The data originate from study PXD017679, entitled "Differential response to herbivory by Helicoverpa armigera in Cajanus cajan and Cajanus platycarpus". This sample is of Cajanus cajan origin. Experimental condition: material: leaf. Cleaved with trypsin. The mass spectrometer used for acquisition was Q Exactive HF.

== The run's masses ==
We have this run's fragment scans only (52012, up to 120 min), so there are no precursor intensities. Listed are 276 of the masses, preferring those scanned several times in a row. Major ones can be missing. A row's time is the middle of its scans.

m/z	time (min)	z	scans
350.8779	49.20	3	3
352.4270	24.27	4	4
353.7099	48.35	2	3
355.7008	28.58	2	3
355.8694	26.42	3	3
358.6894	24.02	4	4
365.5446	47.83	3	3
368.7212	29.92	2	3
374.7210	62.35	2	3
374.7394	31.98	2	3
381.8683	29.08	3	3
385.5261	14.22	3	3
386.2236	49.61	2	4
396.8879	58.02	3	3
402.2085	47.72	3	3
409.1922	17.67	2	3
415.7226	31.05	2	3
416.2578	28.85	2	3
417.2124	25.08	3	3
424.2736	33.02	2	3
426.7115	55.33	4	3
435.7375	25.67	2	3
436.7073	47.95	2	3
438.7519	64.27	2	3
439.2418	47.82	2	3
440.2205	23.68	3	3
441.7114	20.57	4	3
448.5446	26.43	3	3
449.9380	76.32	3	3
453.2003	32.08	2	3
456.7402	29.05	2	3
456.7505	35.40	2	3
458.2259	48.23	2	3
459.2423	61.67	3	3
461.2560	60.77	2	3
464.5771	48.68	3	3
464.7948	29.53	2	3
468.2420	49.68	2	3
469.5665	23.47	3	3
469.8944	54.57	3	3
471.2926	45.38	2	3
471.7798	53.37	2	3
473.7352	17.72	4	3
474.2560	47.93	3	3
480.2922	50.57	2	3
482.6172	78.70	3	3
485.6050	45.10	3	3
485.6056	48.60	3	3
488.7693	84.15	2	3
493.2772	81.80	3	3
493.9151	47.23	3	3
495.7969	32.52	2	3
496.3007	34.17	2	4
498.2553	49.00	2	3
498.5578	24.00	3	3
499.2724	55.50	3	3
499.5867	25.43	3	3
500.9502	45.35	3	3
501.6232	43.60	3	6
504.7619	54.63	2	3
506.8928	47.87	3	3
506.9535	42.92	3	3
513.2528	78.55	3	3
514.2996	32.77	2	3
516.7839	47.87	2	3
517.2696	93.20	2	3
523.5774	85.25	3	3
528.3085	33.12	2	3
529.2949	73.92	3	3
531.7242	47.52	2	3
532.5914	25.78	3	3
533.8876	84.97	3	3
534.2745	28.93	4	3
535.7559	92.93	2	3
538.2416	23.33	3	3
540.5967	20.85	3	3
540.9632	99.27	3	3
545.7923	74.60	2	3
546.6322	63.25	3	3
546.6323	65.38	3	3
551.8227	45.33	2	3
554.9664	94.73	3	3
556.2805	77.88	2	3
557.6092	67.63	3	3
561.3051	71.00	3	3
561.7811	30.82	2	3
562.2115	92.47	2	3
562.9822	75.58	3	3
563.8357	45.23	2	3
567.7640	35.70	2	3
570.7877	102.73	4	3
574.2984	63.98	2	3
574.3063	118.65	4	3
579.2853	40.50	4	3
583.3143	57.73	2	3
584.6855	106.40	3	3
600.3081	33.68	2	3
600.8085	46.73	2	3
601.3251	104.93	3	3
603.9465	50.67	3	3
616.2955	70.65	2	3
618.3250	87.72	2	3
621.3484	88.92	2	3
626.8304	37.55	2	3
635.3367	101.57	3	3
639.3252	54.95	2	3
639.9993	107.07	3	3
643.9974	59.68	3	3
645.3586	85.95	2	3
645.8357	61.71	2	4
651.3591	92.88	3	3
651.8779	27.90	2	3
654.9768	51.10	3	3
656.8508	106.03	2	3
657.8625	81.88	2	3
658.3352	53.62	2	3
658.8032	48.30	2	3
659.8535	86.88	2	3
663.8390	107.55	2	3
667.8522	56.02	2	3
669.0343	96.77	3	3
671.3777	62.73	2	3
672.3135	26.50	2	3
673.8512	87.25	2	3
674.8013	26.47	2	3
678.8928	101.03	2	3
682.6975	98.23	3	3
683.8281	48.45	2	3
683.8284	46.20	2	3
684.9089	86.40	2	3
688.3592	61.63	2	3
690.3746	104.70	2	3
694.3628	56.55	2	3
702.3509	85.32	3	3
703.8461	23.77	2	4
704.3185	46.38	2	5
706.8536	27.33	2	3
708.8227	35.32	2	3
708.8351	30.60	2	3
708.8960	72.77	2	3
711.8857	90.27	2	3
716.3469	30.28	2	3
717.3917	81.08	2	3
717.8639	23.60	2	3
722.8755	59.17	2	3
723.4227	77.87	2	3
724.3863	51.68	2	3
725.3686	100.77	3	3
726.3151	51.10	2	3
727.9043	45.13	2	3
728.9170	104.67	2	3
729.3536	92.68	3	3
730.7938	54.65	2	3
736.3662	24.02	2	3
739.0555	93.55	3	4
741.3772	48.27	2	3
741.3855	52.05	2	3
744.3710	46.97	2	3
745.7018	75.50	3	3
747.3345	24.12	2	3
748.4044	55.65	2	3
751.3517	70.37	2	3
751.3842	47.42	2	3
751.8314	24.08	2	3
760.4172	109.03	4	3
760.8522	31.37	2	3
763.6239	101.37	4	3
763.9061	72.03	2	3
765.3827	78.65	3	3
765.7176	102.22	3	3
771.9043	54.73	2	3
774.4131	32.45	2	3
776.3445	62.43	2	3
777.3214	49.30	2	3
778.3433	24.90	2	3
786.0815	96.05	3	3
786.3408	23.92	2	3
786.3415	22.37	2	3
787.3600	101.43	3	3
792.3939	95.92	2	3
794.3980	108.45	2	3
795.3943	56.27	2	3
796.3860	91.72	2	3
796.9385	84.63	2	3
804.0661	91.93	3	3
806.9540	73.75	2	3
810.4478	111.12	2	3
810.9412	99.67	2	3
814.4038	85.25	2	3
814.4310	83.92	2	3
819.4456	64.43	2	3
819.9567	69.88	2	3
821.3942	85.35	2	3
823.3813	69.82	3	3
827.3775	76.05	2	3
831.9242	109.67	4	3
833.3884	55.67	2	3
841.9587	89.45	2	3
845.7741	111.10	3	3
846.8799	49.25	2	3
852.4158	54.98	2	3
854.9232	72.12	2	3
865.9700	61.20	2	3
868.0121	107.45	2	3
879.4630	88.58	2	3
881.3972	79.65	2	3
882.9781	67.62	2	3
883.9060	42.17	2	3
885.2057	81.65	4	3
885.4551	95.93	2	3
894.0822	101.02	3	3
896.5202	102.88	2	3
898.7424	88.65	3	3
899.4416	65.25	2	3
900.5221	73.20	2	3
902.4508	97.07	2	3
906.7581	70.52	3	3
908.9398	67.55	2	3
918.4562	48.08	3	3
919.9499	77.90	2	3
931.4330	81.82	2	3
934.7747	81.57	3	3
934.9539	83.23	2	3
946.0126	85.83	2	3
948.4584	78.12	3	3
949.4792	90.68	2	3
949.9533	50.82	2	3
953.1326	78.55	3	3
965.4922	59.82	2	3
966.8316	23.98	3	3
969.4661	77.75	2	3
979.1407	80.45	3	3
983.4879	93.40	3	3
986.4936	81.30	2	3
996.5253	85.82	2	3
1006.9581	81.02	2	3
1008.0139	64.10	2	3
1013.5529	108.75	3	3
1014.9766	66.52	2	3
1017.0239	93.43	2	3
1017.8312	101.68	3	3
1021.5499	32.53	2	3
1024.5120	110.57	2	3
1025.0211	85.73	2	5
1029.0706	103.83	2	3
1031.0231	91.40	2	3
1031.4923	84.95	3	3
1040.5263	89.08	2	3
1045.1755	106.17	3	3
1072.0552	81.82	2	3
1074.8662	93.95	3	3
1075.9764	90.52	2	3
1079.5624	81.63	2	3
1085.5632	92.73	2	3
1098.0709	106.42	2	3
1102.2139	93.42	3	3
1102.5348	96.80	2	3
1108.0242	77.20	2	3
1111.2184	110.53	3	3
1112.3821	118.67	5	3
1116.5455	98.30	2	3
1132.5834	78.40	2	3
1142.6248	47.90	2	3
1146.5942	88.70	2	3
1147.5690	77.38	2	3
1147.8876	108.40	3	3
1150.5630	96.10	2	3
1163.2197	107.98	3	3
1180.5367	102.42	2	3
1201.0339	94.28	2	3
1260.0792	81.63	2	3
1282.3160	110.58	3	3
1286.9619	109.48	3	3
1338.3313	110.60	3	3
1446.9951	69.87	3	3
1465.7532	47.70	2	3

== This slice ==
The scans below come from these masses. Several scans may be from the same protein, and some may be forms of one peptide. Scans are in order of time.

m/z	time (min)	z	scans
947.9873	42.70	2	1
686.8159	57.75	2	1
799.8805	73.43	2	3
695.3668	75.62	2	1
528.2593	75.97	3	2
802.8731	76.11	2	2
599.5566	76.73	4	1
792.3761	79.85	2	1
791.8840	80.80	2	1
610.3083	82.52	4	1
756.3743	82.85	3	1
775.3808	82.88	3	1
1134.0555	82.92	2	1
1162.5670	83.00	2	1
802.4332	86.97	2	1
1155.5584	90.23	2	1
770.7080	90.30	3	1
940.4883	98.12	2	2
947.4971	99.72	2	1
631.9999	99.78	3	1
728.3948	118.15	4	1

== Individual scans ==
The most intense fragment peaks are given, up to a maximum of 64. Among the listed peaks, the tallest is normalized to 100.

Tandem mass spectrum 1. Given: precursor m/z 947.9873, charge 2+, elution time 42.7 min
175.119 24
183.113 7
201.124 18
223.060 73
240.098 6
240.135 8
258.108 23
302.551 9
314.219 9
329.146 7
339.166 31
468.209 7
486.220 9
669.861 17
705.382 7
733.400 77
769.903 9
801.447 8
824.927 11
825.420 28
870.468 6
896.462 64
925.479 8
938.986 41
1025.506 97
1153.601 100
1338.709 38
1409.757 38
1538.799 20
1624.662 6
Ranked matches:
1) EVQEAK[Carbamidomethyl]KEYPNSFIR	0.75
2) anything else	0.25
From: Ribulose bisphosphate carboxylase small subunit, chloroplastic (RBCS, A0A151T097), if the peptide is right
Peak identities:
175.119 24 y1
183.113 7 n/a
201.124 18 a2
223.060 73 n/a
240.098 6 int QE-H2O
240.135 8 n/a
258.108 23 int QE
302.551 9 n/a
314.219 9 int K[Carbamidomethyl]K
329.146 7 int QEA
339.166 31 b3-H2O
468.209 7 b4-H2O
486.220 9 b4
669.861 17 y10²⁺
705.382 7 y11²⁺
733.400 77 y6
769.903 9 y12²⁺
801.447 8 n/a
824.927 11 y13-H2O²⁺
825.420 28 y13-NH3²⁺
870.468 6 b7
896.462 64 y7
925.479 8 n/a
938.986 41 prec-H2O²⁺
1025.506 97 y8
1153.601 100 y9
1338.709 38 y10
1409.757 38 y11
1538.799 20 y12
1624.662 6 n/a

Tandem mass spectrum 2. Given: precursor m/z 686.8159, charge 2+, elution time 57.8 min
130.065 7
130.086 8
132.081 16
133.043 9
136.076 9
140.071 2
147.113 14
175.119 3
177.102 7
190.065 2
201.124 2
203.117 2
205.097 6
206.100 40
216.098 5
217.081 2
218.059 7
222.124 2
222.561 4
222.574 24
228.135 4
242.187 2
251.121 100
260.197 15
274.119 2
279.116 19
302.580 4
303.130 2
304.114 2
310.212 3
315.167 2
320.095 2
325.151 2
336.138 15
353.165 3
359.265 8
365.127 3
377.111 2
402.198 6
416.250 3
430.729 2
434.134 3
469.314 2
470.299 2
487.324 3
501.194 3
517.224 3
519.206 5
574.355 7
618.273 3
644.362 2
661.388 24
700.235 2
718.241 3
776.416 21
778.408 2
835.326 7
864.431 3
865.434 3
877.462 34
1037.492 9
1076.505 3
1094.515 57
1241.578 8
Ranked matches:
1) MFGC[Carbamidomethyl]TDSSQVLK	0.99
From: Ribulose bisphosphate carboxylase small subunit, chloroplastic (RBCS, A0A151T097)
Peak identities:
130.065 7 n/a
130.086 8 y1-NH3
132.081 16 n/a
133.043 9 imm(C(cam))
136.076 9 n/a
140.071 2 n/a
147.113 14 y1
175.119 3 n/a
177.102 7 int FG-CO
190.065 2 int GC[Carbamidomethyl]-CO
201.124 2 n/a
203.117 2 n/a
205.097 6 int FG
206.100 40 n/a
216.098 5 int SQ
217.081 2 int TD
218.059 7 int GC[Carbamidomethyl]
222.124 2 n/a
222.561 4 n/a
222.574 24 n/a
228.135 4 int QV
242.187 2 y2-H2O
251.121 100 a2
260.197 15 y2
274.119 2 n/a
279.116 19 b2
302.580 4 n/a
303.130 2 int SSQ
304.114 2 int TDS
310.212 3 n/a
315.167 2 int SQV
320.095 2 n/a
325.151 2 n/a
336.138 15 b3
353.165 3 n/a
359.265 8 y3
365.127 3 int FGC[Carbamidomethyl]
377.111 2 int C[Carbamidomethyl]TD
402.198 6 int SSQV
416.250 3 n/a
430.729 2 n/a
434.134 3 int GC[Carbamidomethyl]TD
469.314 2 y4-H2O
470.299 2 y4-NH3
487.324 3 y4
501.194 3 n/a
517.224 3 n/a
519.206 5 n/a
574.355 7 y5
618.273 3 n/a
644.362 2 y6-NH3
661.388 24 y6
700.235 2 n/a
718.241 3 n/a
776.416 21 y7
778.408 2 n/a
835.326 7 n/a
864.431 3 n/a
865.434 3 n/a
877.462 34 y8
1037.492 9 y9
1076.505 3 y10-H2O
1094.515 57 y10
1241.578 8 y11

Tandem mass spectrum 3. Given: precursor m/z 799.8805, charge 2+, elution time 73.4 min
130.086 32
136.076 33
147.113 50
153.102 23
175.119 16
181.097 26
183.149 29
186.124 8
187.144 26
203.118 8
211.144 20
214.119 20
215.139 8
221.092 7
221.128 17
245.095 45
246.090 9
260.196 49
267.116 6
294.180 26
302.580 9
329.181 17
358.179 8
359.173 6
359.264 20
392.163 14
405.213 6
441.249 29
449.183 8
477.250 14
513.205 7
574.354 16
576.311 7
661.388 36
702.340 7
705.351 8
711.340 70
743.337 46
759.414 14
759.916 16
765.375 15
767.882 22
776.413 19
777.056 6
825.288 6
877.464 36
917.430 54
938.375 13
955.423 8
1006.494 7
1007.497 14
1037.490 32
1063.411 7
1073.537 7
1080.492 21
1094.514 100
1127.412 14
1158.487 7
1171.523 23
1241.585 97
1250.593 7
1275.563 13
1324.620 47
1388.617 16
Relative to scan 2, this peptide measures about 226.13 Da heavier. Recurring here: scan 2's y3, y5, y6, y7, y8, y9, y10 and y11.
Ranked matches:
1) LPM[Oxidation]FGC[Carbamidomethyl]TDSSQVLK	0.99
From: Ribulose bisphosphate carboxylase small subunit, chloroplastic (RBCS, A0A151T097)
Peak identities:
130.086 32 y1-NH3
136.076 33 n/a
147.113 50 y1
153.102 23 n/a
175.119 16 n/a
181.097 26 n/a
183.149 29 a2
186.124 8 n/a
187.144 26 n/a
203.118 8 n/a
211.144 20 b2
214.119 20 n/a
215.139 8 n/a
221.092 7 n/a
221.128 17 n/a
245.095 45 int PM[Oxidation]
246.090 9 n/a
260.196 49 y2
267.116 6 n/a
294.180 26 b3-CH4SO
302.580 9 n/a
329.181 17 n/a
358.179 8 b3
359.173 6 n/a
359.264 20 y3
392.163 14 int PM[Oxidation]F
405.213 6 n/a
441.249 29 b4-CH4SO
449.183 8 int PM[Oxidation]FG
477.250 14 n/a
513.205 7 n/a
574.354 16 y5
576.311 7 n/a
661.388 36 y6
702.340 7 n/a
705.351 8 n/a
711.340 70 y13-CH4SO²⁺
743.337 46 y13²⁺
759.414 14 n/a
759.916 16 n/a
765.375 15 n/a
767.882 22 prec-CH4SO²⁺
776.413 19 y7
777.056 6 n/a
825.288 6 n/a
877.464 36 y8
917.430 54 n/a
938.375 13 b8
955.423 8 n/a
1006.494 7 n/a
1007.497 14 n/a
1037.490 32 y9
1063.411 7 n/a
1073.537 7 n/a
1080.492 21 n/a
1094.514 100 y10
1127.412 14 n/a
1158.487 7 n/a
1171.523 23 n/a
1241.585 97 y11
1250.593 7 n/a
1275.563 13 b12-CH4SO
1324.620 47 y12-CH4SO
1388.617 16 y12

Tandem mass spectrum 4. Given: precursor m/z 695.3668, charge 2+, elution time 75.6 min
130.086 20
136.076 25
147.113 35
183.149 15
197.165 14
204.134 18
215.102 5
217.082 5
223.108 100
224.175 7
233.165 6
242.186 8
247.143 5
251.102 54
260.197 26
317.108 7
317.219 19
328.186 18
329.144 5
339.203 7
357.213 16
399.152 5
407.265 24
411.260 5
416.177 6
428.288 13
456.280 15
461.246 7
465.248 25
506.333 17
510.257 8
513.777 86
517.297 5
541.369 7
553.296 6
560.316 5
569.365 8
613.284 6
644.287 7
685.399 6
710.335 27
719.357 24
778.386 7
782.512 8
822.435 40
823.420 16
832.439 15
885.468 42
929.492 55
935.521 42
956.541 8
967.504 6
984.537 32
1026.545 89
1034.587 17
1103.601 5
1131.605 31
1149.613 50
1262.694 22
Ranked matches:
1) SYLPPLSDAELGK	0.99
From: Ribulose bisphosphate carboxylase small subunit, chloroplastic (RBCS, A0A151T097)
Peak identities:
130.086 20 y1-NH3
136.076 25 imm(Y)
147.113 35 y1
183.149 15 n/a
197.165 14 n/a
204.134 18 y2
215.102 5 n/a
217.082 5 n/a
223.108 100 a2
224.175 7 n/a
233.165 6 n/a
242.186 8 n/a
247.143 5 n/a
251.102 54 b2
260.197 26 n/a
317.108 7 n/a
317.219 19 y3
328.186 18 n/a
329.144 5 n/a
339.203 7 n/a
357.213 16 n/a
399.152 5 n/a
407.265 24 n/a
411.260 5 n/a
416.177 6 n/a
428.288 13 n/a
456.280 15 n/a
461.246 7 n/a
465.248 25 y9²⁺
506.333 17 n/a
510.257 8 int PPLSD
513.777 86 y10²⁺
517.297 5 y5
541.369 7 n/a
553.296 6 n/a
560.316 5 n/a
569.365 8 n/a
613.284 6 int PLSDAE
644.287 7 n/a
685.399 6 n/a
710.335 27 n/a
719.357 24 y7
778.386 7 n/a
782.512 8 n/a
822.435 40 n/a
823.420 16 n/a
832.439 15 y8
885.468 42 n/a
929.492 55 y9
935.521 42 n/a
956.541 8 n/a
967.504 6 n/a
984.537 32 n/a
1026.545 89 y10
1034.587 17 n/a
1103.601 5 n/a
1131.605 31 n/a
1149.613 50 n/a
1262.694 22 n/a

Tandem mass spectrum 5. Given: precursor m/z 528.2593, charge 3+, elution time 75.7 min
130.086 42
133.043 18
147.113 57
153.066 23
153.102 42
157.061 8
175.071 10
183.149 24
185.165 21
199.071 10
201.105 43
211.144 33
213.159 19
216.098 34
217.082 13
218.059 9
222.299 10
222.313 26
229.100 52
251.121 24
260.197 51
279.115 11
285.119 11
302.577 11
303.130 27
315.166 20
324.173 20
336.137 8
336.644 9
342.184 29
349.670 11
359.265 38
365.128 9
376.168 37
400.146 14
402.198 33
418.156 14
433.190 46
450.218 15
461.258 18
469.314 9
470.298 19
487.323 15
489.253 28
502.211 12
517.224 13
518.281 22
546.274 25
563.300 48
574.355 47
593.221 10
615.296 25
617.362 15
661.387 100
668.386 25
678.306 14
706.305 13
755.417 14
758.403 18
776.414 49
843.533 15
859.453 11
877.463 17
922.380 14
Compared with scan 3, this peptide measures about 15.99 Da lighter. Shared peaks include scan 3's b2, y1, y2, y3, y5, y6, y7 and y8. Moved by the same mass: scan 3's b3 to 342.184, b8 to 922.380.
Ranked matches:
1) LPMFGC[Carbamidomethyl]TDSSQVLK	0.99
From: Ribulose bisphosphate carboxylase small subunit, chloroplastic (RBCS, A0A151T097)
Peak identities:
130.086 42 y1-NH3
133.043 18 imm(C(cam))
147.113 57 y1
153.066 23 n/a
153.102 42 n/a
157.061 8 int SS-H2O
175.071 10 int SS
183.149 24 a2
185.165 21 int VL-CO
199.071 10 int TD-H2O
201.105 43 int PM-CO
211.144 33 b2
213.159 19 int VL
216.098 34 int SQ
217.082 13 int TD
218.059 9 int GC[Carbamidomethyl]
222.299 10 n/a
222.313 26 n/a
229.100 52 int PM
251.121 24 int MF-CO
260.197 51 y2
279.115 11 int MF
285.119 11 int SSQ-H2O
302.577 11 n/a
303.130 27 int SSQ
315.166 20 int SQV
324.173 20 b3-H2O
336.137 8 int MFG
336.644 9 n/a
342.184 29 b3
349.670 11 n/a
359.265 38 y3
365.128 9 int FGC[Carbamidomethyl]
376.168 37 int PMF
400.146 14 n/a
402.198 33 int SSQV
418.156 14 int DSSQ
433.190 46 int PMFG
450.218 15 n/a
461.258 18 a4
469.314 9 y4-H2O
470.298 19 y4-NH3
487.323 15 y4
489.253 28 b4
502.211 12 n/a
517.224 13 n/a
518.281 22 a5
546.274 25 b5
563.300 48 n/a
574.355 47 y5
593.221 10 int PMFGC[Carbamidomethyl]
615.296 25 n/a
617.362 15 n/a
661.387 100 y6
668.386 25 n/a
678.306 14 y12-NH3²⁺
706.305 13 b6
755.417 14 n/a
758.403 18 y7-H2O
776.414 49 y7
843.533 15 n/a
859.453 11 y8-H2O
877.463 17 y8
922.380 14 b8

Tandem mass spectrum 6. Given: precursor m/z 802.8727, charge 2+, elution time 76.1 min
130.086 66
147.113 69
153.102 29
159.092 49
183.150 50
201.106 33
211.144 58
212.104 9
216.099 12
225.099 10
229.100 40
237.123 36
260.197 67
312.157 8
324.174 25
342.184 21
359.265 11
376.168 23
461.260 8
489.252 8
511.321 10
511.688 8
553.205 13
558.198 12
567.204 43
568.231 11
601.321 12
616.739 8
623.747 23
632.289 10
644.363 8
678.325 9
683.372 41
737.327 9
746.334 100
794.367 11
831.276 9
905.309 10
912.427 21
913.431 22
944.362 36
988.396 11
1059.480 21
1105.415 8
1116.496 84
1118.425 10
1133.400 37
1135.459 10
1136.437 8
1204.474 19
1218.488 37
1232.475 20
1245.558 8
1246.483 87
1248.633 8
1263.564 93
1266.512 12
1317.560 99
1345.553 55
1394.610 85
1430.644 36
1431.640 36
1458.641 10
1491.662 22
Against scan 5, the neutral mass is about 21.97 Da heavier. Shared peaks include that scan's b2, b3, b4, y1, y2 and y3. Shifted by that mass: that scan's b8 to 944.362.
Ranked matches:
1) LPMFGC[Carbamidomethyl]TDSSQVLK and a sodium ion in place of a proton (+21.982 Da), position not fixed by the fragments	0.90
From: Ribulose bisphosphate carboxylase small subunit, chloroplastic (RBCS, A0A151T097)
Peak identities:
130.086 66 y1-NH3
147.113 69 y1
153.102 29 n/a
159.092 49 n/a
183.150 50 a2
201.106 33 int PM-CO
211.144 58 b2
212.104 9 n/a
216.099 12 int SQ
225.099 10 n/a
229.100 40 int PM
237.123 36 n/a
260.197 67 y2
312.157 8 n/a
324.174 25 b3-H2O
342.184 21 b3
359.265 11 y3
376.168 23 int PMF
461.260 8 a4
489.252 8 b4
511.321 10 n/a
511.688 8 n/a
553.205 13 n/a
558.198 12 n/a
567.204 43 n/a
568.231 11 n/a
601.321 12 n/a
616.739 8 n/a
623.747 23 n/a
632.289 10 y11²⁺
644.363 8 y6-NH3
678.325 9 n/a
683.372 41 n/a
737.327 9 y13-H2O²⁺
746.334 100 y13²⁺
794.367 11 prec-NH3²⁺
831.276 9 n/a
905.309 10 n/a
912.427 21 n/a
913.431 22 n/a
944.362 36 b8
988.396 11 n/a
1059.480 21 y9
1105.415 8 n/a
1116.496 84 y10
1118.425 10 b10
1133.400 37 n/a
1135.459 10 n/a
1136.437 8 n/a
1204.474 19 n/a
1218.488 37 a11
1232.475 20 n/a
1245.558 8 y11-H2O
1246.483 87 b11
1248.633 8 n/a
1263.564 93 y11
1266.512 12 n/a
1317.560 99 a12
1345.553 55 b12
1394.610 85 y12
1430.644 36 a13
1431.640 36 a13 isotope
1458.641 10 b13
1491.662 22 y13

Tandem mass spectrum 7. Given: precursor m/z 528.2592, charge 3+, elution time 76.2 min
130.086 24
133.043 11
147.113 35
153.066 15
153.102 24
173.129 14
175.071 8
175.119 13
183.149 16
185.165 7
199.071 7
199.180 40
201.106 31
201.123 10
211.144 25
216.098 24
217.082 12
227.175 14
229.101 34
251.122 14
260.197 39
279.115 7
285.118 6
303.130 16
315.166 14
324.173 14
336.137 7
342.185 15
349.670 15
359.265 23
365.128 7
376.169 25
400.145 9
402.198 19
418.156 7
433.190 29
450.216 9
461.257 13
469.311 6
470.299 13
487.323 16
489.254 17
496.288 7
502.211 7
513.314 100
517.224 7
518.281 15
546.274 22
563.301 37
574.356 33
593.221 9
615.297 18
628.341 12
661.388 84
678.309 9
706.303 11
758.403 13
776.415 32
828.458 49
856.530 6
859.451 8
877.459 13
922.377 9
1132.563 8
Same precursor as scan 5. Shared peaks include scan 5's y1, y2, y3, y4, y5, y6, y7 and y8.
Ranked matches:
1) LPMFGC[Carbamidomethyl]TDSSQVLK	0.99
From: Ribulose bisphosphate carboxylase small subunit, chloroplastic (RBCS, A0A151T097)
Peak identities:
130.086 24 y1-NH3
133.043 11 imm(C(cam))
147.113 35 y1
153.066 15 n/a
153.102 24 n/a
173.129 14 n/a
175.071 8 n/a
175.119 13 n/a
183.149 16 a2
185.165 7 n/a
199.071 7 n/a
199.180 40 n/a
201.106 31 n/a
201.123 10 n/a
211.144 25 b2
216.098 24 n/a
217.082 12 n/a
227.175 14 n/a
229.101 34 n/a
251.122 14 n/a
260.197 39 y2
279.115 7 n/a
285.118 6 int SSQ-H2O
303.130 16 int SSQ
315.166 14 int SQV
324.173 14 b3-H2O
336.137 7 int MFG
342.185 15 b3
349.670 15 n/a
359.265 23 y3
365.128 7 int FGC[Carbamidomethyl]
376.169 25 int PMF
400.145 9 n/a
402.198 19 int SSQV
418.156 7 int DSSQ
433.190 29 int PMFG
450.216 9 n/a
461.257 13 a4
469.311 6 y4-H2O
470.299 13 y4-NH3
487.323 16 y4
489.254 17 b4
496.288 7 n/a
502.211 7 n/a
513.314 100 n/a
517.224 7 n/a
518.281 15 a5
546.274 22 b5
563.301 37 n/a
574.356 33 y5
593.221 9 int PMFGC[Carbamidomethyl]
615.297 18 n/a
628.341 12 n/a
661.388 84 y6
678.309 9 a6
706.303 11 b6
758.403 13 y7-H2O
776.415 32 y7
828.458 49 n/a
856.530 6 n/a
859.451 8 y8-H2O
877.459 13 y8
922.377 9 b8
1132.563 8 n/a

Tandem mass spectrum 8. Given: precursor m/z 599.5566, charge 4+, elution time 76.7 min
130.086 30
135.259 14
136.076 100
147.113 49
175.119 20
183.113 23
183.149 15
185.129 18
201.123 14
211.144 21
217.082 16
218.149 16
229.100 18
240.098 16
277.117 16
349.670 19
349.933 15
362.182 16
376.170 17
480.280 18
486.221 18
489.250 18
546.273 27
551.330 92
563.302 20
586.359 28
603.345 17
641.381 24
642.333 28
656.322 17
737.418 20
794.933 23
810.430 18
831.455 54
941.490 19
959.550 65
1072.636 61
Relative to scan 5, this peptide measures about 812.44 Da heavier. Shared peaks include scan 5's b2, b4, b5 and y1. Moved by the same mass: that scan's y2 to 1072.636 (y9 here).
Ranked matches:
1) LPMFGC[Carbamidomethyl]TDSSQVLKEVQEAKK	0.99
From: Ribulose bisphosphate carboxylase small subunit, chloroplastic (RBCS, A0A151T097)
Peak identities:
130.086 30 y1-NH3
135.259 14 n/a
136.076 100 n/a
147.113 49 y1
175.119 20 n/a
183.113 23 n/a
183.149 15 a2
185.129 18 n/a
201.123 14 n/a
211.144 21 b2
217.082 16 int TD
218.149 16 n/a
229.100 18 int PM
240.098 16 n/a
277.117 16 n/a
349.670 19 n/a
349.933 15 n/a
362.182 16 n/a
376.170 17 int PMF
480.280 18 y8²⁺
486.221 18 int EVQE
489.250 18 b4
546.273 27 b5
551.330 92 n/a
563.302 20 n/a
586.359 28 y10²⁺
603.345 17 y5
641.381 24 y11-H2O²⁺
642.333 28 n/a
656.322 17 n/a
737.418 20 y13²⁺
794.933 23 y14²⁺
810.430 18 n/a
831.455 54 y7
941.490 19 n/a
959.550 65 y8
1072.636 61 y9

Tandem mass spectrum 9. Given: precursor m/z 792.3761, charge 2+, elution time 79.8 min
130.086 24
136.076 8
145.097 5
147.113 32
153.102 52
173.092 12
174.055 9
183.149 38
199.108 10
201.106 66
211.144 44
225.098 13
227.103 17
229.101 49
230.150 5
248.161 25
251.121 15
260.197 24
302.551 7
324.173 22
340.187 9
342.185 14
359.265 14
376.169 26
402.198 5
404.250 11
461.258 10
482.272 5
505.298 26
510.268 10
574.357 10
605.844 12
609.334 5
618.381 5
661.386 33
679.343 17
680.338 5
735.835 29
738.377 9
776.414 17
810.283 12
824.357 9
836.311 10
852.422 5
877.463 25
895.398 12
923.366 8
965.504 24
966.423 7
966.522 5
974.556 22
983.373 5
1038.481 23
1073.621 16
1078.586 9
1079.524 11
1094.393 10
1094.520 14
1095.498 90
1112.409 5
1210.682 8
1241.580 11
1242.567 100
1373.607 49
Ranked matches: no peptide assigned

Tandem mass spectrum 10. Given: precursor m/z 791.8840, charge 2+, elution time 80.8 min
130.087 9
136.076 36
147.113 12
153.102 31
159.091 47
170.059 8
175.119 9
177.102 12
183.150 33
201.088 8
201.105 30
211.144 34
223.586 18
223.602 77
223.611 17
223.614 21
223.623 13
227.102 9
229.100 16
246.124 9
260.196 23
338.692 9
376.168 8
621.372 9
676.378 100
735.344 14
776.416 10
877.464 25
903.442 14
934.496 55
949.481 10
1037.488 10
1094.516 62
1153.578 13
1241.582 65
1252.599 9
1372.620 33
The same neutral mass as scan 7, at another charge, but 5 min later. The peaks in common include that scan's b2, y1, y2, y7 and y8.
Ranked matches:
1) LPMFGC[Carbamidomethyl]TDSSQVLK	0.99
From: Ribulose bisphosphate carboxylase small subunit, chloroplastic (RBCS, A0A151T097)
Peak identities:
130.087 9 y1-NH3
136.076 36 n/a
147.113 12 y1
153.102 31 n/a
159.091 47 n/a
170.059 8 n/a
175.119 9 n/a
177.102 12 n/a
183.150 33 a2
201.088 8 n/a
201.105 30 n/a
211.144 34 b2
223.586 18 n/a
223.602 77 n/a
223.611 17 n/a
223.614 21 n/a
223.623 13 n/a
227.102 9 n/a
229.100 16 n/a
246.124 9 n/a
260.196 23 y2
338.692 9 n/a
376.168 8 int PMF
621.372 9 n/a
676.378 100 n/a
735.344 14 y13²⁺
776.416 10 y7
877.464 25 y8
903.442 14 n/a
934.496 55 n/a
949.481 10 n/a
1037.488 10 y9
1094.516 62 y10
1153.578 13 n/a
1241.582 65 y11
1252.599 9 n/a
1372.620 33 y12

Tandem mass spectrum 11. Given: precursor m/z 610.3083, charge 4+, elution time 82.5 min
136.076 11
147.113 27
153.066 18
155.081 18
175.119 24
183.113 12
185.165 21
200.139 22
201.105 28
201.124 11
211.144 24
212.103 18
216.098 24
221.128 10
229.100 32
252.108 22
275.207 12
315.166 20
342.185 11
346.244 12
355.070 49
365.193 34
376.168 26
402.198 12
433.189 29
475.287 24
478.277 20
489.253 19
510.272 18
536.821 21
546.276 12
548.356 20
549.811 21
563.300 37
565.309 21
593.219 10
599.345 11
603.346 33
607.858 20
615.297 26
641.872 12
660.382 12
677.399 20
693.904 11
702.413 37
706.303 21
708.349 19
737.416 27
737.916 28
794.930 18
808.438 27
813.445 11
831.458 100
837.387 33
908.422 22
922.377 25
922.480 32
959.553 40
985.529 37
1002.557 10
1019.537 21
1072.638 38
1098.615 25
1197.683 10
Ranked matches: unknown

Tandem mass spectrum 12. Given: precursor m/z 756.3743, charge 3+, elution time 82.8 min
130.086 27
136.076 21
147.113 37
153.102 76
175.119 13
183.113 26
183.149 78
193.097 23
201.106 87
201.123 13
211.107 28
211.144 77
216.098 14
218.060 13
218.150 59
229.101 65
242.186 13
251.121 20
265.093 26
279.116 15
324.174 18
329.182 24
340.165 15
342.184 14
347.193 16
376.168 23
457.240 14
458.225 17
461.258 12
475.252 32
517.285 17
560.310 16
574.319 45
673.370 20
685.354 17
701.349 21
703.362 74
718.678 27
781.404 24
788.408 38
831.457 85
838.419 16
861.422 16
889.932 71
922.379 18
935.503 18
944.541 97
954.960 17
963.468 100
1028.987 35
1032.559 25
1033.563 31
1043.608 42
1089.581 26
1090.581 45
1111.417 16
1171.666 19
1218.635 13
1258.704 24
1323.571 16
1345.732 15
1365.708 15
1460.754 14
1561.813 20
Compared with scan 8, this peptide measures about 128.10 Da lighter. Shared peaks include scan 8's b2 and y1. Moved by the same mass, divided by the ion's charge: scan 8's y5 to 475.252 (y4 here), y7 to 703.362 (y6 here), y8 to 831.457 (y7 here), y9 to 944.541 (y8 here), y13²⁺ to 673.370 (y12²⁺ here).
Ranked matches:
1) LPMFGC[Carbamidomethyl]TDSSQVLKEVQEAK	0.99
From: Ribulose bisphosphate carboxylase small subunit, chloroplastic (RBCS, A0A151T097)
Peak identities:
130.086 27 y1-NH3
136.076 21 n/a
147.113 37 y1
153.102 76 n/a
175.119 13 n/a
183.113 26 n/a
183.149 78 a2
193.097 23 n/a
201.106 87 int PM-CO
201.123 13 y2-NH3
211.107 28 n/a
211.144 77 b2
216.098 14 int SQ
218.060 13 int GC[Carbamidomethyl]
218.150 59 y2
229.101 65 int PM
242.186 13 int LK
251.121 20 int MF-CO
265.093 26 n/a
279.116 15 int MF
324.174 18 b3-H2O
329.182 24 y3-H2O
340.165 15 n/a
342.184 14 b3
347.193 16 y3
376.168 23 int PMF
457.240 14 y4-H2O
458.225 17 y4-NH3
461.258 12 n/a
475.252 32 y4
517.285 17 n/a
560.310 16 n/a
574.319 45 y5
673.370 20 y12²⁺
685.354 17 y6-H2O
701.349 21 n/a
703.362 74 y6
718.678 27 y19³⁺
781.404 24 y14²⁺
788.408 38 n/a
831.457 85 y7
838.419 16 n/a
861.422 16 y15²⁺
889.932 71 y16²⁺
922.379 18 b8
935.503 18 n/a
944.541 97 y8
954.960 17 y17-NH3²⁺
963.468 100 y17²⁺
1028.987 35 y18²⁺
1032.559 25 n/a
1033.563 31 n/a
1043.608 42 y9
1089.581 26 n/a
1090.581 45 n/a
1111.417 16 n/a
1171.666 19 y10
1218.635 13 n/a
1258.704 24 y11
1323.571 16 b12
1345.732 15 y12
1365.708 15 n/a
1460.754 14 y13
1561.813 20 y14

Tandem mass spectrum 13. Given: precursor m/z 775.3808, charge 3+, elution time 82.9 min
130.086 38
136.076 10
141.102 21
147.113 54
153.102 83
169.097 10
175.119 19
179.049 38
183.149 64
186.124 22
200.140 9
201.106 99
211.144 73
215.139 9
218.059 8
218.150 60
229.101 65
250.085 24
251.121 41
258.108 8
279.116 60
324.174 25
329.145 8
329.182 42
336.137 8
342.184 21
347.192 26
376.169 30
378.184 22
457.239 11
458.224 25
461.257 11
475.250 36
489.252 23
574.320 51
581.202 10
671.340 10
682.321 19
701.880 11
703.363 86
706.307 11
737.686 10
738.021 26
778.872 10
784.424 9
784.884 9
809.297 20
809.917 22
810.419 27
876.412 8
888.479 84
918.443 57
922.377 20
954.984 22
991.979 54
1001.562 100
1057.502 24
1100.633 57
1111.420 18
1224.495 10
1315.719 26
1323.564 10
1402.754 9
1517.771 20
Against scan 12, this peptide measures about 57.02 Da heavier. The peaks in common include scan 12's b8, b12, y1, y2, y3, y4, y5 and y6. Shifted by that mass: scan 12's y7 to 888.479, y8 to 1001.562, y9 to 1100.633, y11 to 1315.719, y12 to 1402.754.
Ranked matches:
1) LPMFGC[Carbamidomethyl]TDSSQVLK[Carbamidomethyl]EVQEAK	0.90
From: Ribulose bisphosphate carboxylase small subunit, chloroplastic (RBCS, A0A151T097)
Peak identities:
130.086 38 y1-NH3
136.076 10 n/a
141.102 21 n/a
147.113 54 y1
153.102 83 n/a
169.097 10 n/a
175.119 19 n/a
179.049 38 n/a
183.149 64 a2
186.124 22 n/a
200.140 9 y2-H2O
201.106 99 int PM-CO
211.144 73 b2
215.139 9 n/a
218.059 8 int GC[Carbamidomethyl]
218.150 60 y2
229.101 65 int PM
250.085 24 n/a
251.121 41 int MF-CO
258.108 8 int QE
279.116 60 int MF
324.174 25 b3-H2O
329.145 8 int QEA
329.182 42 y3-H2O
336.137 8 int MFG
342.184 21 b3
347.192 26 y3
376.169 30 int PMF
378.184 22 n/a
457.239 11 y4-H2O
458.224 25 y4-NH3
461.257 11 a4
475.250 36 y4
489.252 23 b4
574.320 51 y5
581.202 10 n/a
671.340 10 n/a
682.321 19 n/a
701.880 11 y12²⁺
703.363 86 y6
706.307 11 b6
737.686 10 y19³⁺
738.021 26 n/a
778.872 10 n/a
784.424 9 n/a
784.884 9 n/a
809.297 20 n/a
809.917 22 y14²⁺
810.419 27 y14²⁺ isotope
876.412 8 n/a
888.479 84 y7
918.443 57 y16²⁺
922.377 20 b8
954.984 22 n/a
991.979 54 y17²⁺
1001.562 100 y8
1057.502 24 y18²⁺
1100.633 57 y9
1111.420 18 n/a
1224.495 10 b11
1315.719 26 y11
1323.564 10 b12
1402.754 9 y12
1517.771 20 y13

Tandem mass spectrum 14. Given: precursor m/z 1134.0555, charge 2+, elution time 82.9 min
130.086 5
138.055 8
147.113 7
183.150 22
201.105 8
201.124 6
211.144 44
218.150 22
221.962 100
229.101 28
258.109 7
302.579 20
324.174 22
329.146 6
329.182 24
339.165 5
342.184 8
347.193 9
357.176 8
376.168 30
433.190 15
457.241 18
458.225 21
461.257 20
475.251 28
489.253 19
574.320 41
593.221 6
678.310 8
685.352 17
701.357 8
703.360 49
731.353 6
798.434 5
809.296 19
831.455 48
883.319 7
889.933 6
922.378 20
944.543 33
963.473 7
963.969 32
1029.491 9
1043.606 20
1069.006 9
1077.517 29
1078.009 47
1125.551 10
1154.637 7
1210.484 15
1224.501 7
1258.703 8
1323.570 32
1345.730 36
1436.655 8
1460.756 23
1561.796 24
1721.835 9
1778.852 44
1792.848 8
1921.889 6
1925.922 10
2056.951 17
Same neutral mass as scan 12, in a different charge state and at about the same time. Shared peaks include that scan's y8, y9, y11, y12, y13, y14, y16²⁺ and y17²⁺.
Ranked matches:
1) LPMFGC[Carbamidomethyl]TDSSQVLKEVQEAK	0.99
From: Ribulose bisphosphate carboxylase small subunit, chloroplastic (RBCS, A0A151T097)
Peak identities:
130.086 5 y1-NH3
138.055 8 n/a
147.113 7 y1
183.150 22 a2
201.105 8 int PM-CO
201.124 6 y2-NH3
211.144 44 b2
218.150 22 y2
221.962 100 n/a
229.101 28 int PM
258.109 7 int QE
302.579 20 n/a
324.174 22 b3-H2O
329.146 6 int QEA
329.182 24 y3-H2O
339.165 5 int EVQ-H2O
342.184 8 b3
347.193 9 y3
357.176 8 int EVQ
376.168 30 int PMF
433.190 15 int PMFG
457.241 18 y4-H2O
458.225 21 y4-NH3
461.257 20 a4
475.251 28 y4
489.253 19 b4
574.320 41 y5
593.221 6 int PMFGC[Carbamidomethyl]
678.310 8 n/a
685.352 17 y6-H2O
701.357 8 n/a
703.360 49 y6
731.353 6 n/a
798.434 5 n/a
809.296 19 n/a
831.455 48 y7
883.319 7 n/a
889.933 6 y16²⁺
922.378 20 b8
944.543 33 y8
963.473 7 y17²⁺
963.969 32 n/a
1029.491 9 n/a
1043.606 20 y9
1069.006 9 y19-NH3²⁺
1077.517 29 y19²⁺
1078.009 47 n/a
1125.551 10 prec-NH3²⁺
1154.637 7 y10-NH3
1210.484 15 n/a
1224.501 7 b11
1258.703 8 y11
1323.570 32 b12
1345.730 36 y12
1436.655 8 b13
1460.756 23 y13
1561.796 24 y14
1721.835 9 y15
1778.852 44 y16
1792.848 8 b16
1921.889 6 n/a
1925.922 10 y17
2056.951 17 y18

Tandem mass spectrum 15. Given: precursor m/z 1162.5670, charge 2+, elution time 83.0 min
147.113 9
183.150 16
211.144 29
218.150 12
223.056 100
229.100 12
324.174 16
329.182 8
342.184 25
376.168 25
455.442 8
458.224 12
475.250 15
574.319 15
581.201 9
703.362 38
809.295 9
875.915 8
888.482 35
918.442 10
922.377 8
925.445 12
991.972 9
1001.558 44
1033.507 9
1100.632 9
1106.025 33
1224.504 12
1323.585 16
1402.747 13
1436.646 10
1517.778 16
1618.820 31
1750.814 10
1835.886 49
Same neutral mass as scan 13, in a different charge state and at about the same time. Shared peaks include scan 13's y6, y7, y8, y9, y12, y13, y16²⁺ and y17²⁺.
Ranked matches:
1) LPMFGC[Carbamidomethyl]TDSSQVLK[Carbamidomethyl]EVQEAK	0.90
From: Ribulose bisphosphate carboxylase small subunit, chloroplastic (RBCS, A0A151T097)
Peak identities:
147.113 9 y1
183.150 16 a2
211.144 29 b2
218.150 12 y2
223.056 100 n/a
229.100 12 int PM
324.174 16 b3-H2O
329.182 8 y3-H2O
342.184 25 b3
376.168 25 int PMF
455.442 8 n/a
458.224 12 y4-NH3
475.250 15 y4
574.319 15 y5
581.201 9 n/a
703.362 38 y6
809.295 9 n/a
875.915 8 b15²⁺
888.482 35 y7
918.442 10 y16²⁺
922.377 8 b8
925.445 12 b16²⁺
991.972 9 y17²⁺
1001.558 44 y8
1033.507 9 n/a
1100.632 9 y9
1106.025 33 y19²⁺
1224.504 12 b11
1323.585 16 b12
1402.747 13 y12
1436.646 10 b13
1517.778 16 y13
1618.820 31 y14
1750.814 10 b15
1835.886 49 y16

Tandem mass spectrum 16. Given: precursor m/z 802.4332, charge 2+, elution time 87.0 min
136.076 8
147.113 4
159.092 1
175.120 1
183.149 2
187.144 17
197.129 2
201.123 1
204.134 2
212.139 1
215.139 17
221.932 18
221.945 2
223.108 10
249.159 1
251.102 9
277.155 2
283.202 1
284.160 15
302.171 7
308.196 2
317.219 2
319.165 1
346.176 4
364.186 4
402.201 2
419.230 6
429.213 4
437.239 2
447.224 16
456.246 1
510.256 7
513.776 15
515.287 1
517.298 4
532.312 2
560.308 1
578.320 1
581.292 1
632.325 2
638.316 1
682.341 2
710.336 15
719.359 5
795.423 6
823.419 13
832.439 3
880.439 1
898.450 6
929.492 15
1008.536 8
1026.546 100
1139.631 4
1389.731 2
Compared with scan 4, this peptide measures about 214.13 Da heavier. Shared peaks include that scan's y2, y3, y5, y7, y8, y9, y10 and y10²⁺.
Ranked matches:
1) TLSYLPPLSDAELGK	0.99
From: Ribulose bisphosphate carboxylase small subunit, chloroplastic (RBCS, A0A151T097)
Peak identities:
136.076 8 imm(Y)
147.113 4 y1
159.092 1 n/a
175.120 1 n/a
183.149 2 n/a
187.144 17 a2
197.129 2 b2-H2O
201.123 1 int LS
204.134 2 y2
212.139 1 n/a
215.139 17 b2
221.932 18 n/a
221.945 2 n/a
223.108 10 int SY-CO
249.159 1 int YL-CO
251.102 9 int SY
277.155 2 int YL
283.202 1 n/a
284.160 15 b3-H2O
302.171 7 b3
308.196 2 int LPP
317.219 2 y3
319.165 1 n/a
346.176 4 int LSY-H2O
364.186 4 int LSY
402.201 2 n/a
419.230 6 n/a
429.213 4 n/a
437.239 2 n/a
447.224 16 b4-H2O
456.246 1 y9-H2O²⁺
510.256 7 int PPLSD
513.776 15 y10²⁺
515.287 1 n/a
517.298 4 y5
532.312 2 n/a
560.308 1 b5-H2O
578.320 1 b5
581.292 1 int PPLSDA
632.325 2 y6
638.316 1 n/a
682.341 2 n/a
710.336 15 n/a
719.359 5 y7
795.423 6 n/a
823.419 13 n/a
832.439 3 y8
880.439 1 n/a
898.450 6 n/a
929.492 15 y9
1008.536 8 y10-H2O
1026.546 100 y10
1139.631 4 y11
1389.731 2 y13

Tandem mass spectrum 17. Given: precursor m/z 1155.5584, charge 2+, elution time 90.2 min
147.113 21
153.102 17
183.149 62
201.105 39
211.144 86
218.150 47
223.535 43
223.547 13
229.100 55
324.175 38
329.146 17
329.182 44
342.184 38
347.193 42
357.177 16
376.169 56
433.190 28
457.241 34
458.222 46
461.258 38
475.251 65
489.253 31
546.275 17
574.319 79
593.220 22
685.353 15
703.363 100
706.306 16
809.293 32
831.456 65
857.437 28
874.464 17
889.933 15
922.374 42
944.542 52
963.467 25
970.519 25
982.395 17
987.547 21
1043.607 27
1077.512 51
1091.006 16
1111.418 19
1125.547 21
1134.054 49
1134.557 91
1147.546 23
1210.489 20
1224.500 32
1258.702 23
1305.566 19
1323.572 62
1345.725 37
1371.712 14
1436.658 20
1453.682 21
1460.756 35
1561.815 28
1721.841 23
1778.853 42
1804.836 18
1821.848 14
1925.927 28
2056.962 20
Ranked matches: no reliable match

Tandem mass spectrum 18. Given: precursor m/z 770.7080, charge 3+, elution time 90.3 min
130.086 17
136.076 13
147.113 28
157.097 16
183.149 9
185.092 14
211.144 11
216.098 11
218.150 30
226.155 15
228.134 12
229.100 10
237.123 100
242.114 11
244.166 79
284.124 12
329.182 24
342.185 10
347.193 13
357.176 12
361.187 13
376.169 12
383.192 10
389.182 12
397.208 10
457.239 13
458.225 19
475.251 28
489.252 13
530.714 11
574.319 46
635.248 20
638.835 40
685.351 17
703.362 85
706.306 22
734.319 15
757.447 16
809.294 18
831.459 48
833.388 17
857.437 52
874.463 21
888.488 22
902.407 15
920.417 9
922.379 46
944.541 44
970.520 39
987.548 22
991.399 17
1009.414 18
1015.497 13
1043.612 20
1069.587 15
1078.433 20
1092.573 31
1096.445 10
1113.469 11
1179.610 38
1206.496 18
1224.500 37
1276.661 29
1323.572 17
Relative to scan 15, the neutral mass is about 14.02 Da lighter. The peaks in common include that scan's b8, b11, b12, y1, y2, y4, y5 and y6. Shifted by that mass: scan 15's y7 to 874.463, y8 to 987.548.
Ranked matches:
1) LPMFGC[Carbamidomethyl]TDSSQVLK[Carbamyl]EVQEAK	0.85
2) anything else	0.15
From: Ribulose bisphosphate carboxylase small subunit, chloroplastic (RBCS, A0A151T097)
Peak identities:
130.086 17 y1-NH3
136.076 13 n/a
147.113 28 y1
157.097 16 n/a
183.149 9 a2
185.092 14 n/a
211.144 11 b2
216.098 11 int SQ
218.150 30 y2
226.155 15 n/a
228.134 12 int QV
229.100 10 int PM
237.123 100 n/a
242.114 11 n/a
244.166 79 n/a
284.124 12 n/a
329.182 24 y3-H2O
342.185 10 b3
347.193 13 y3
357.176 12 int EVQ
361.187 13 n/a
376.169 12 int PMF
383.192 10 n/a
389.182 12 n/a
397.208 10 n/a
457.239 13 y4-H2O
458.225 19 y4-NH3
475.251 28 y4
489.252 13 b4
530.714 11 n/a
574.319 46 y5
635.248 20 n/a
638.835 40 n/a
685.351 17 y6-H2O
703.362 85 y6
706.306 22 b6
734.319 15 n/a
757.447 16 n/a
809.294 18 n/a
831.459 48 n/a
833.388 17 n/a
857.437 52 y7-NH3
874.463 21 y7
888.488 22 n/a
902.407 15 n/a
920.417 9 n/a
922.379 46 b8
944.541 44 n/a
970.520 39 y8-NH3
987.548 22 y8
991.399 17 b9-H2O
1009.414 18 b9
1015.497 13 n/a
1043.612 20 n/a
1069.587 15 y9-NH3
1078.433 20 b10-H2O
1092.573 31 n/a
1096.445 10 b10
1113.469 11 n/a
1179.610 38 n/a
1206.496 18 b11-H2O
1224.500 37 b11
1276.661 29 n/a
1323.572 17 b12

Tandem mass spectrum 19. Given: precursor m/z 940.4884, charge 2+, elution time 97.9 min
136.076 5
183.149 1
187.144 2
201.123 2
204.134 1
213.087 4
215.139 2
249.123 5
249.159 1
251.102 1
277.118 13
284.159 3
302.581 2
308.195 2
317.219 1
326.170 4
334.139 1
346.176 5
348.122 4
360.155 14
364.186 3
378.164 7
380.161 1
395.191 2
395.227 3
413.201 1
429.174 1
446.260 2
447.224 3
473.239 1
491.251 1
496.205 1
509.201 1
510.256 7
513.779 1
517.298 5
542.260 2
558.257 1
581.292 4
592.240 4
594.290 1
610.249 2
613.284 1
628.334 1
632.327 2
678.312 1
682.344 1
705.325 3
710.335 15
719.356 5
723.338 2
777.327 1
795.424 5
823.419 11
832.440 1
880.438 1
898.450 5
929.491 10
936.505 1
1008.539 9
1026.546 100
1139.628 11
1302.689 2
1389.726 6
Relative to scan 16, the neutral mass is about 276.11 Da heavier. Recurring here: scan 16's y6, y7, y8, y9, y10, y10²⁺, y11 and y13. Shifted by that mass: that scan's b2 to 491.251 (b4 here).
Ranked matches:
1) FETLSYLPPLSDAELGK	0.99
From: Ribulose bisphosphate carboxylase small subunit, chloroplastic (RBCS, A0A151T097)
Peak identities:
136.076 5 imm(Y)
183.149 1 n/a
187.144 2 int TL-CO
201.123 2 int LS
204.134 1 y2
213.087 4 n/a
215.139 2 int TL
249.123 5 a2
249.159 1 n/a
251.102 1 int SY
277.118 13 b2
284.159 3 n/a
302.581 2 n/a
308.195 2 int LPP
317.219 1 y3
326.170 4 n/a
334.139 1 n/a
346.176 5 int LSY-H2O
348.122 4 n/a
360.155 14 b3-H2O
364.186 3 int LSY
378.164 7 b3
380.161 1 n/a
395.191 2 n/a
395.227 3 int PPLS
413.201 1 int PLSD
429.174 1 n/a
446.260 2 y4
447.224 3 n/a
473.239 1 b4-H2O
491.251 1 b4
496.205 1 n/a
509.201 1 n/a
510.256 7 int PPLSD
513.779 1 y10²⁺
517.298 5 y5
542.260 2 n/a
558.257 1 n/a
581.292 4 int PPLSDA
592.240 4 n/a
594.290 1 n/a
610.249 2 n/a
613.284 1 int PLSDAE
628.334 1 n/a
632.327 2 y6
678.312 1 n/a
682.344 1 n/a
705.325 3 n/a
710.335 15 n/a
719.356 5 y7
723.338 2 b6-H2O
777.327 1 n/a
795.424 5 n/a
823.419 11 n/a
832.440 1 y8
880.438 1 n/a
898.450 5 n/a
929.491 10 y9
936.505 1 n/a
1008.539 9 y10-H2O
1026.546 100 y10
1139.628 11 y11
1302.689 2 y12
1389.726 6 y13

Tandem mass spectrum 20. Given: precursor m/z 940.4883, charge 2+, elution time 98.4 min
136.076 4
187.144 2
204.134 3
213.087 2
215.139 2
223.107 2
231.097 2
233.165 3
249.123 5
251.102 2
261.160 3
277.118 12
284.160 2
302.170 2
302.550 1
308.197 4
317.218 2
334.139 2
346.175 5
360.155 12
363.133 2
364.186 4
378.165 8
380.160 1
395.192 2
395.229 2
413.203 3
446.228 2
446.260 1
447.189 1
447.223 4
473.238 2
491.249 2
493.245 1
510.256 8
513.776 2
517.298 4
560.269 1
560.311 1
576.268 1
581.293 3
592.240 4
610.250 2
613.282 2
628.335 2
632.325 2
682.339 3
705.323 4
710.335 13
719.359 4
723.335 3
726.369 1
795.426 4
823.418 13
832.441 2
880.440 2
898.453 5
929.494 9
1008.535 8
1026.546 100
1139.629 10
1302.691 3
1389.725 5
Same precursor as scan 19. Recurring here: scan 19's y7, y8, y9, y10, y10²⁺, y11, y12 and y13.
Ranked matches:
1) FETLSYLPPLSDAELGK	0.99
From: Ribulose bisphosphate carboxylase small subunit, chloroplastic (RBCS, A0A151T097)
Peak identities:
136.076 4 imm(Y)
187.144 2 int TL-CO
204.134 3 y2
213.087 2 int ET-H2O
215.139 2 int TL
223.107 2 int SY-CO
231.097 2 int ET
233.165 3 n/a
249.123 5 a2
251.102 2 int SY
261.160 3 n/a
277.118 12 b2
284.160 2 int TLS-H2O
302.170 2 int TLS
302.550 1 n/a
308.197 4 int LPP
317.218 2 y3
334.139 2 n/a
346.175 5 int LSY-H2O
360.155 12 b3-H2O
363.133 2 n/a
364.186 4 int LSY
378.165 8 b3
380.160 1 n/a
395.192 2 n/a
395.229 2 int PPLS
413.203 3 int PLSD
446.228 2 n/a
446.260 1 y4
447.189 1 n/a
447.223 4 n/a
473.238 2 b4-H2O
491.249 2 b4
493.245 1 n/a
510.256 8 int PPLSD
513.776 2 y10²⁺
517.298 4 y5
560.269 1 b5-H2O
560.311 1 n/a
576.268 1 n/a
581.293 3 int PPLSDA
592.240 4 n/a
610.250 2 n/a
613.282 2 int PLSDAE
628.335 2 n/a
632.325 2 y6
682.339 3 n/a
705.323 4 n/a
710.335 13 n/a
719.359 4 y7
723.335 3 b6-H2O
726.369 1 n/a
795.426 4 n/a
823.418 13 n/a
832.441 2 y8
880.440 2 n/a
898.453 5 n/a
929.494 9 y9
1008.535 8 y10-H2O
1026.546 100 y10
1139.629 10 y11
1302.691 3 y12
1389.725 5 y13

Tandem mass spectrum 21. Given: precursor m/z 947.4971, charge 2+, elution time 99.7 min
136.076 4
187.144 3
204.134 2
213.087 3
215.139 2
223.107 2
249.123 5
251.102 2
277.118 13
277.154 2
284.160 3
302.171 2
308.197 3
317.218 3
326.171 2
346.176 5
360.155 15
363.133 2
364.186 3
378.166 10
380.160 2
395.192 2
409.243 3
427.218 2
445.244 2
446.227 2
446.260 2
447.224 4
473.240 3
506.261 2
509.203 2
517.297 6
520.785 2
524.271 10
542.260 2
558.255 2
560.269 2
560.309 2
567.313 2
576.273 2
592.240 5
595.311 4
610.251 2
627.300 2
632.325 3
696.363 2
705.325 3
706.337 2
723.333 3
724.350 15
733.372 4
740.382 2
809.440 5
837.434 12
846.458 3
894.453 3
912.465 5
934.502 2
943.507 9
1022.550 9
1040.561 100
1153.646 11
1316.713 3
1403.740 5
Ranked matches: unassigned

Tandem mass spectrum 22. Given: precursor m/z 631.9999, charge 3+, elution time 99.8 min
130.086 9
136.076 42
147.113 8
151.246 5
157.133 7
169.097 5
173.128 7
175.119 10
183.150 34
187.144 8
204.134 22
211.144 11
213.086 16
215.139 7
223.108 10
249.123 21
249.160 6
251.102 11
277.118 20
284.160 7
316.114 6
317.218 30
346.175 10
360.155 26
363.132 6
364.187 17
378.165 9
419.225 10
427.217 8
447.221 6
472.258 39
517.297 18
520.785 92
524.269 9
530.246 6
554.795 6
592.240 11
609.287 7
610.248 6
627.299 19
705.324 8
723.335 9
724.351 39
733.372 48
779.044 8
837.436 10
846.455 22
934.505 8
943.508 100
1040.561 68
Ranked matches: unassigned

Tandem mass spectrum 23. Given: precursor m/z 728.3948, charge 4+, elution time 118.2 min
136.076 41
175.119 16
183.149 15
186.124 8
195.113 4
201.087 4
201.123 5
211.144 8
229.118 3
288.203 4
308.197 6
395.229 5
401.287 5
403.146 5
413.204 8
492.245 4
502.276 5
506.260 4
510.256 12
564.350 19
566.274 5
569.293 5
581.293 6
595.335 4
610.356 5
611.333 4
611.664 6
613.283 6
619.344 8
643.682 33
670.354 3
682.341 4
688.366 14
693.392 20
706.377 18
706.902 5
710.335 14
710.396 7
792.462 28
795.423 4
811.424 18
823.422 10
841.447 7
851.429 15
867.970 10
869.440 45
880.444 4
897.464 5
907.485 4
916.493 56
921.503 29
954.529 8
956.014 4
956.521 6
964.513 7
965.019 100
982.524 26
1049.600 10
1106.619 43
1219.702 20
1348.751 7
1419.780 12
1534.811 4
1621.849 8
Ranked matches: no peptide assigned

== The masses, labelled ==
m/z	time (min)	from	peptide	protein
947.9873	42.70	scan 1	EVQEAK[Carbamidomethyl]KEYPNSFIR (uncertain)	RBCS, if the peptide is right
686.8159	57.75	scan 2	MFGC[Carbamidomethyl]TDSSQVLK	RBCS
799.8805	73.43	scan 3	LPM[Oxidation]FGC[Carbamidomethyl]TDSSQVLK	RBCS
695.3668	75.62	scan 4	SYLPPLSDAELGK	RBCS
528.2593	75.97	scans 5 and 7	LPMFGC[Carbamidomethyl]TDSSQVLK	RBCS
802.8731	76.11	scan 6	LPMFGC[Carbamidomethyl]TDSSQVLK and a sodium ion in place of a proton (+21.982 Da), position not fixed by the fragments	RBCS
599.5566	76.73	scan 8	LPMFGC[Carbamidomethyl]TDSSQVLKEVQEAKK	RBCS
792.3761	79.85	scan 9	no label	-
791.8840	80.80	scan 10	LPMFGC[Carbamidomethyl]TDSSQVLK	RBCS
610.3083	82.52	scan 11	no label	-
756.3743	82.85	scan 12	LPMFGC[Carbamidomethyl]TDSSQVLKEVQEAK	RBCS
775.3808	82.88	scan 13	LPMFGC[Carbamidomethyl]TDSSQVLK[Carbamidomethyl]EVQEAK	RBCS
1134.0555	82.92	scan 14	LPMFGC[Carbamidomethyl]TDSSQVLKEVQEAK	RBCS
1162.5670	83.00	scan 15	LPMFGC[Carbamidomethyl]TDSSQVLK[Carbamidomethyl]EVQEAK	RBCS
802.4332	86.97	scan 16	TLSYLPPLSDAELGK	RBCS
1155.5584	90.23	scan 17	no label	-
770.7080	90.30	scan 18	LPMFGC[Carbamidomethyl]TDSSQVLK[Carbamyl]EVQEAK	RBCS
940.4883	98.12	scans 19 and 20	FETLSYLPPLSDAELGK	RBCS
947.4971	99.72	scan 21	no label	-
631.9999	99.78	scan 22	no label	-
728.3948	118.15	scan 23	no label	-

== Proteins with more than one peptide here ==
- Scans 2, 3, 4, 5, 6, 7, 8, 10, 12, 13, 14, 15, 16, 18, 19 and 20: 7 peptides of Ribulose bisphosphate carboxylase small subunit, chloroplastic (RBCS, A0A151T097). These scans cover residues 67-83 and 127-147 of its 178 residues. Scan 1 may belong here too.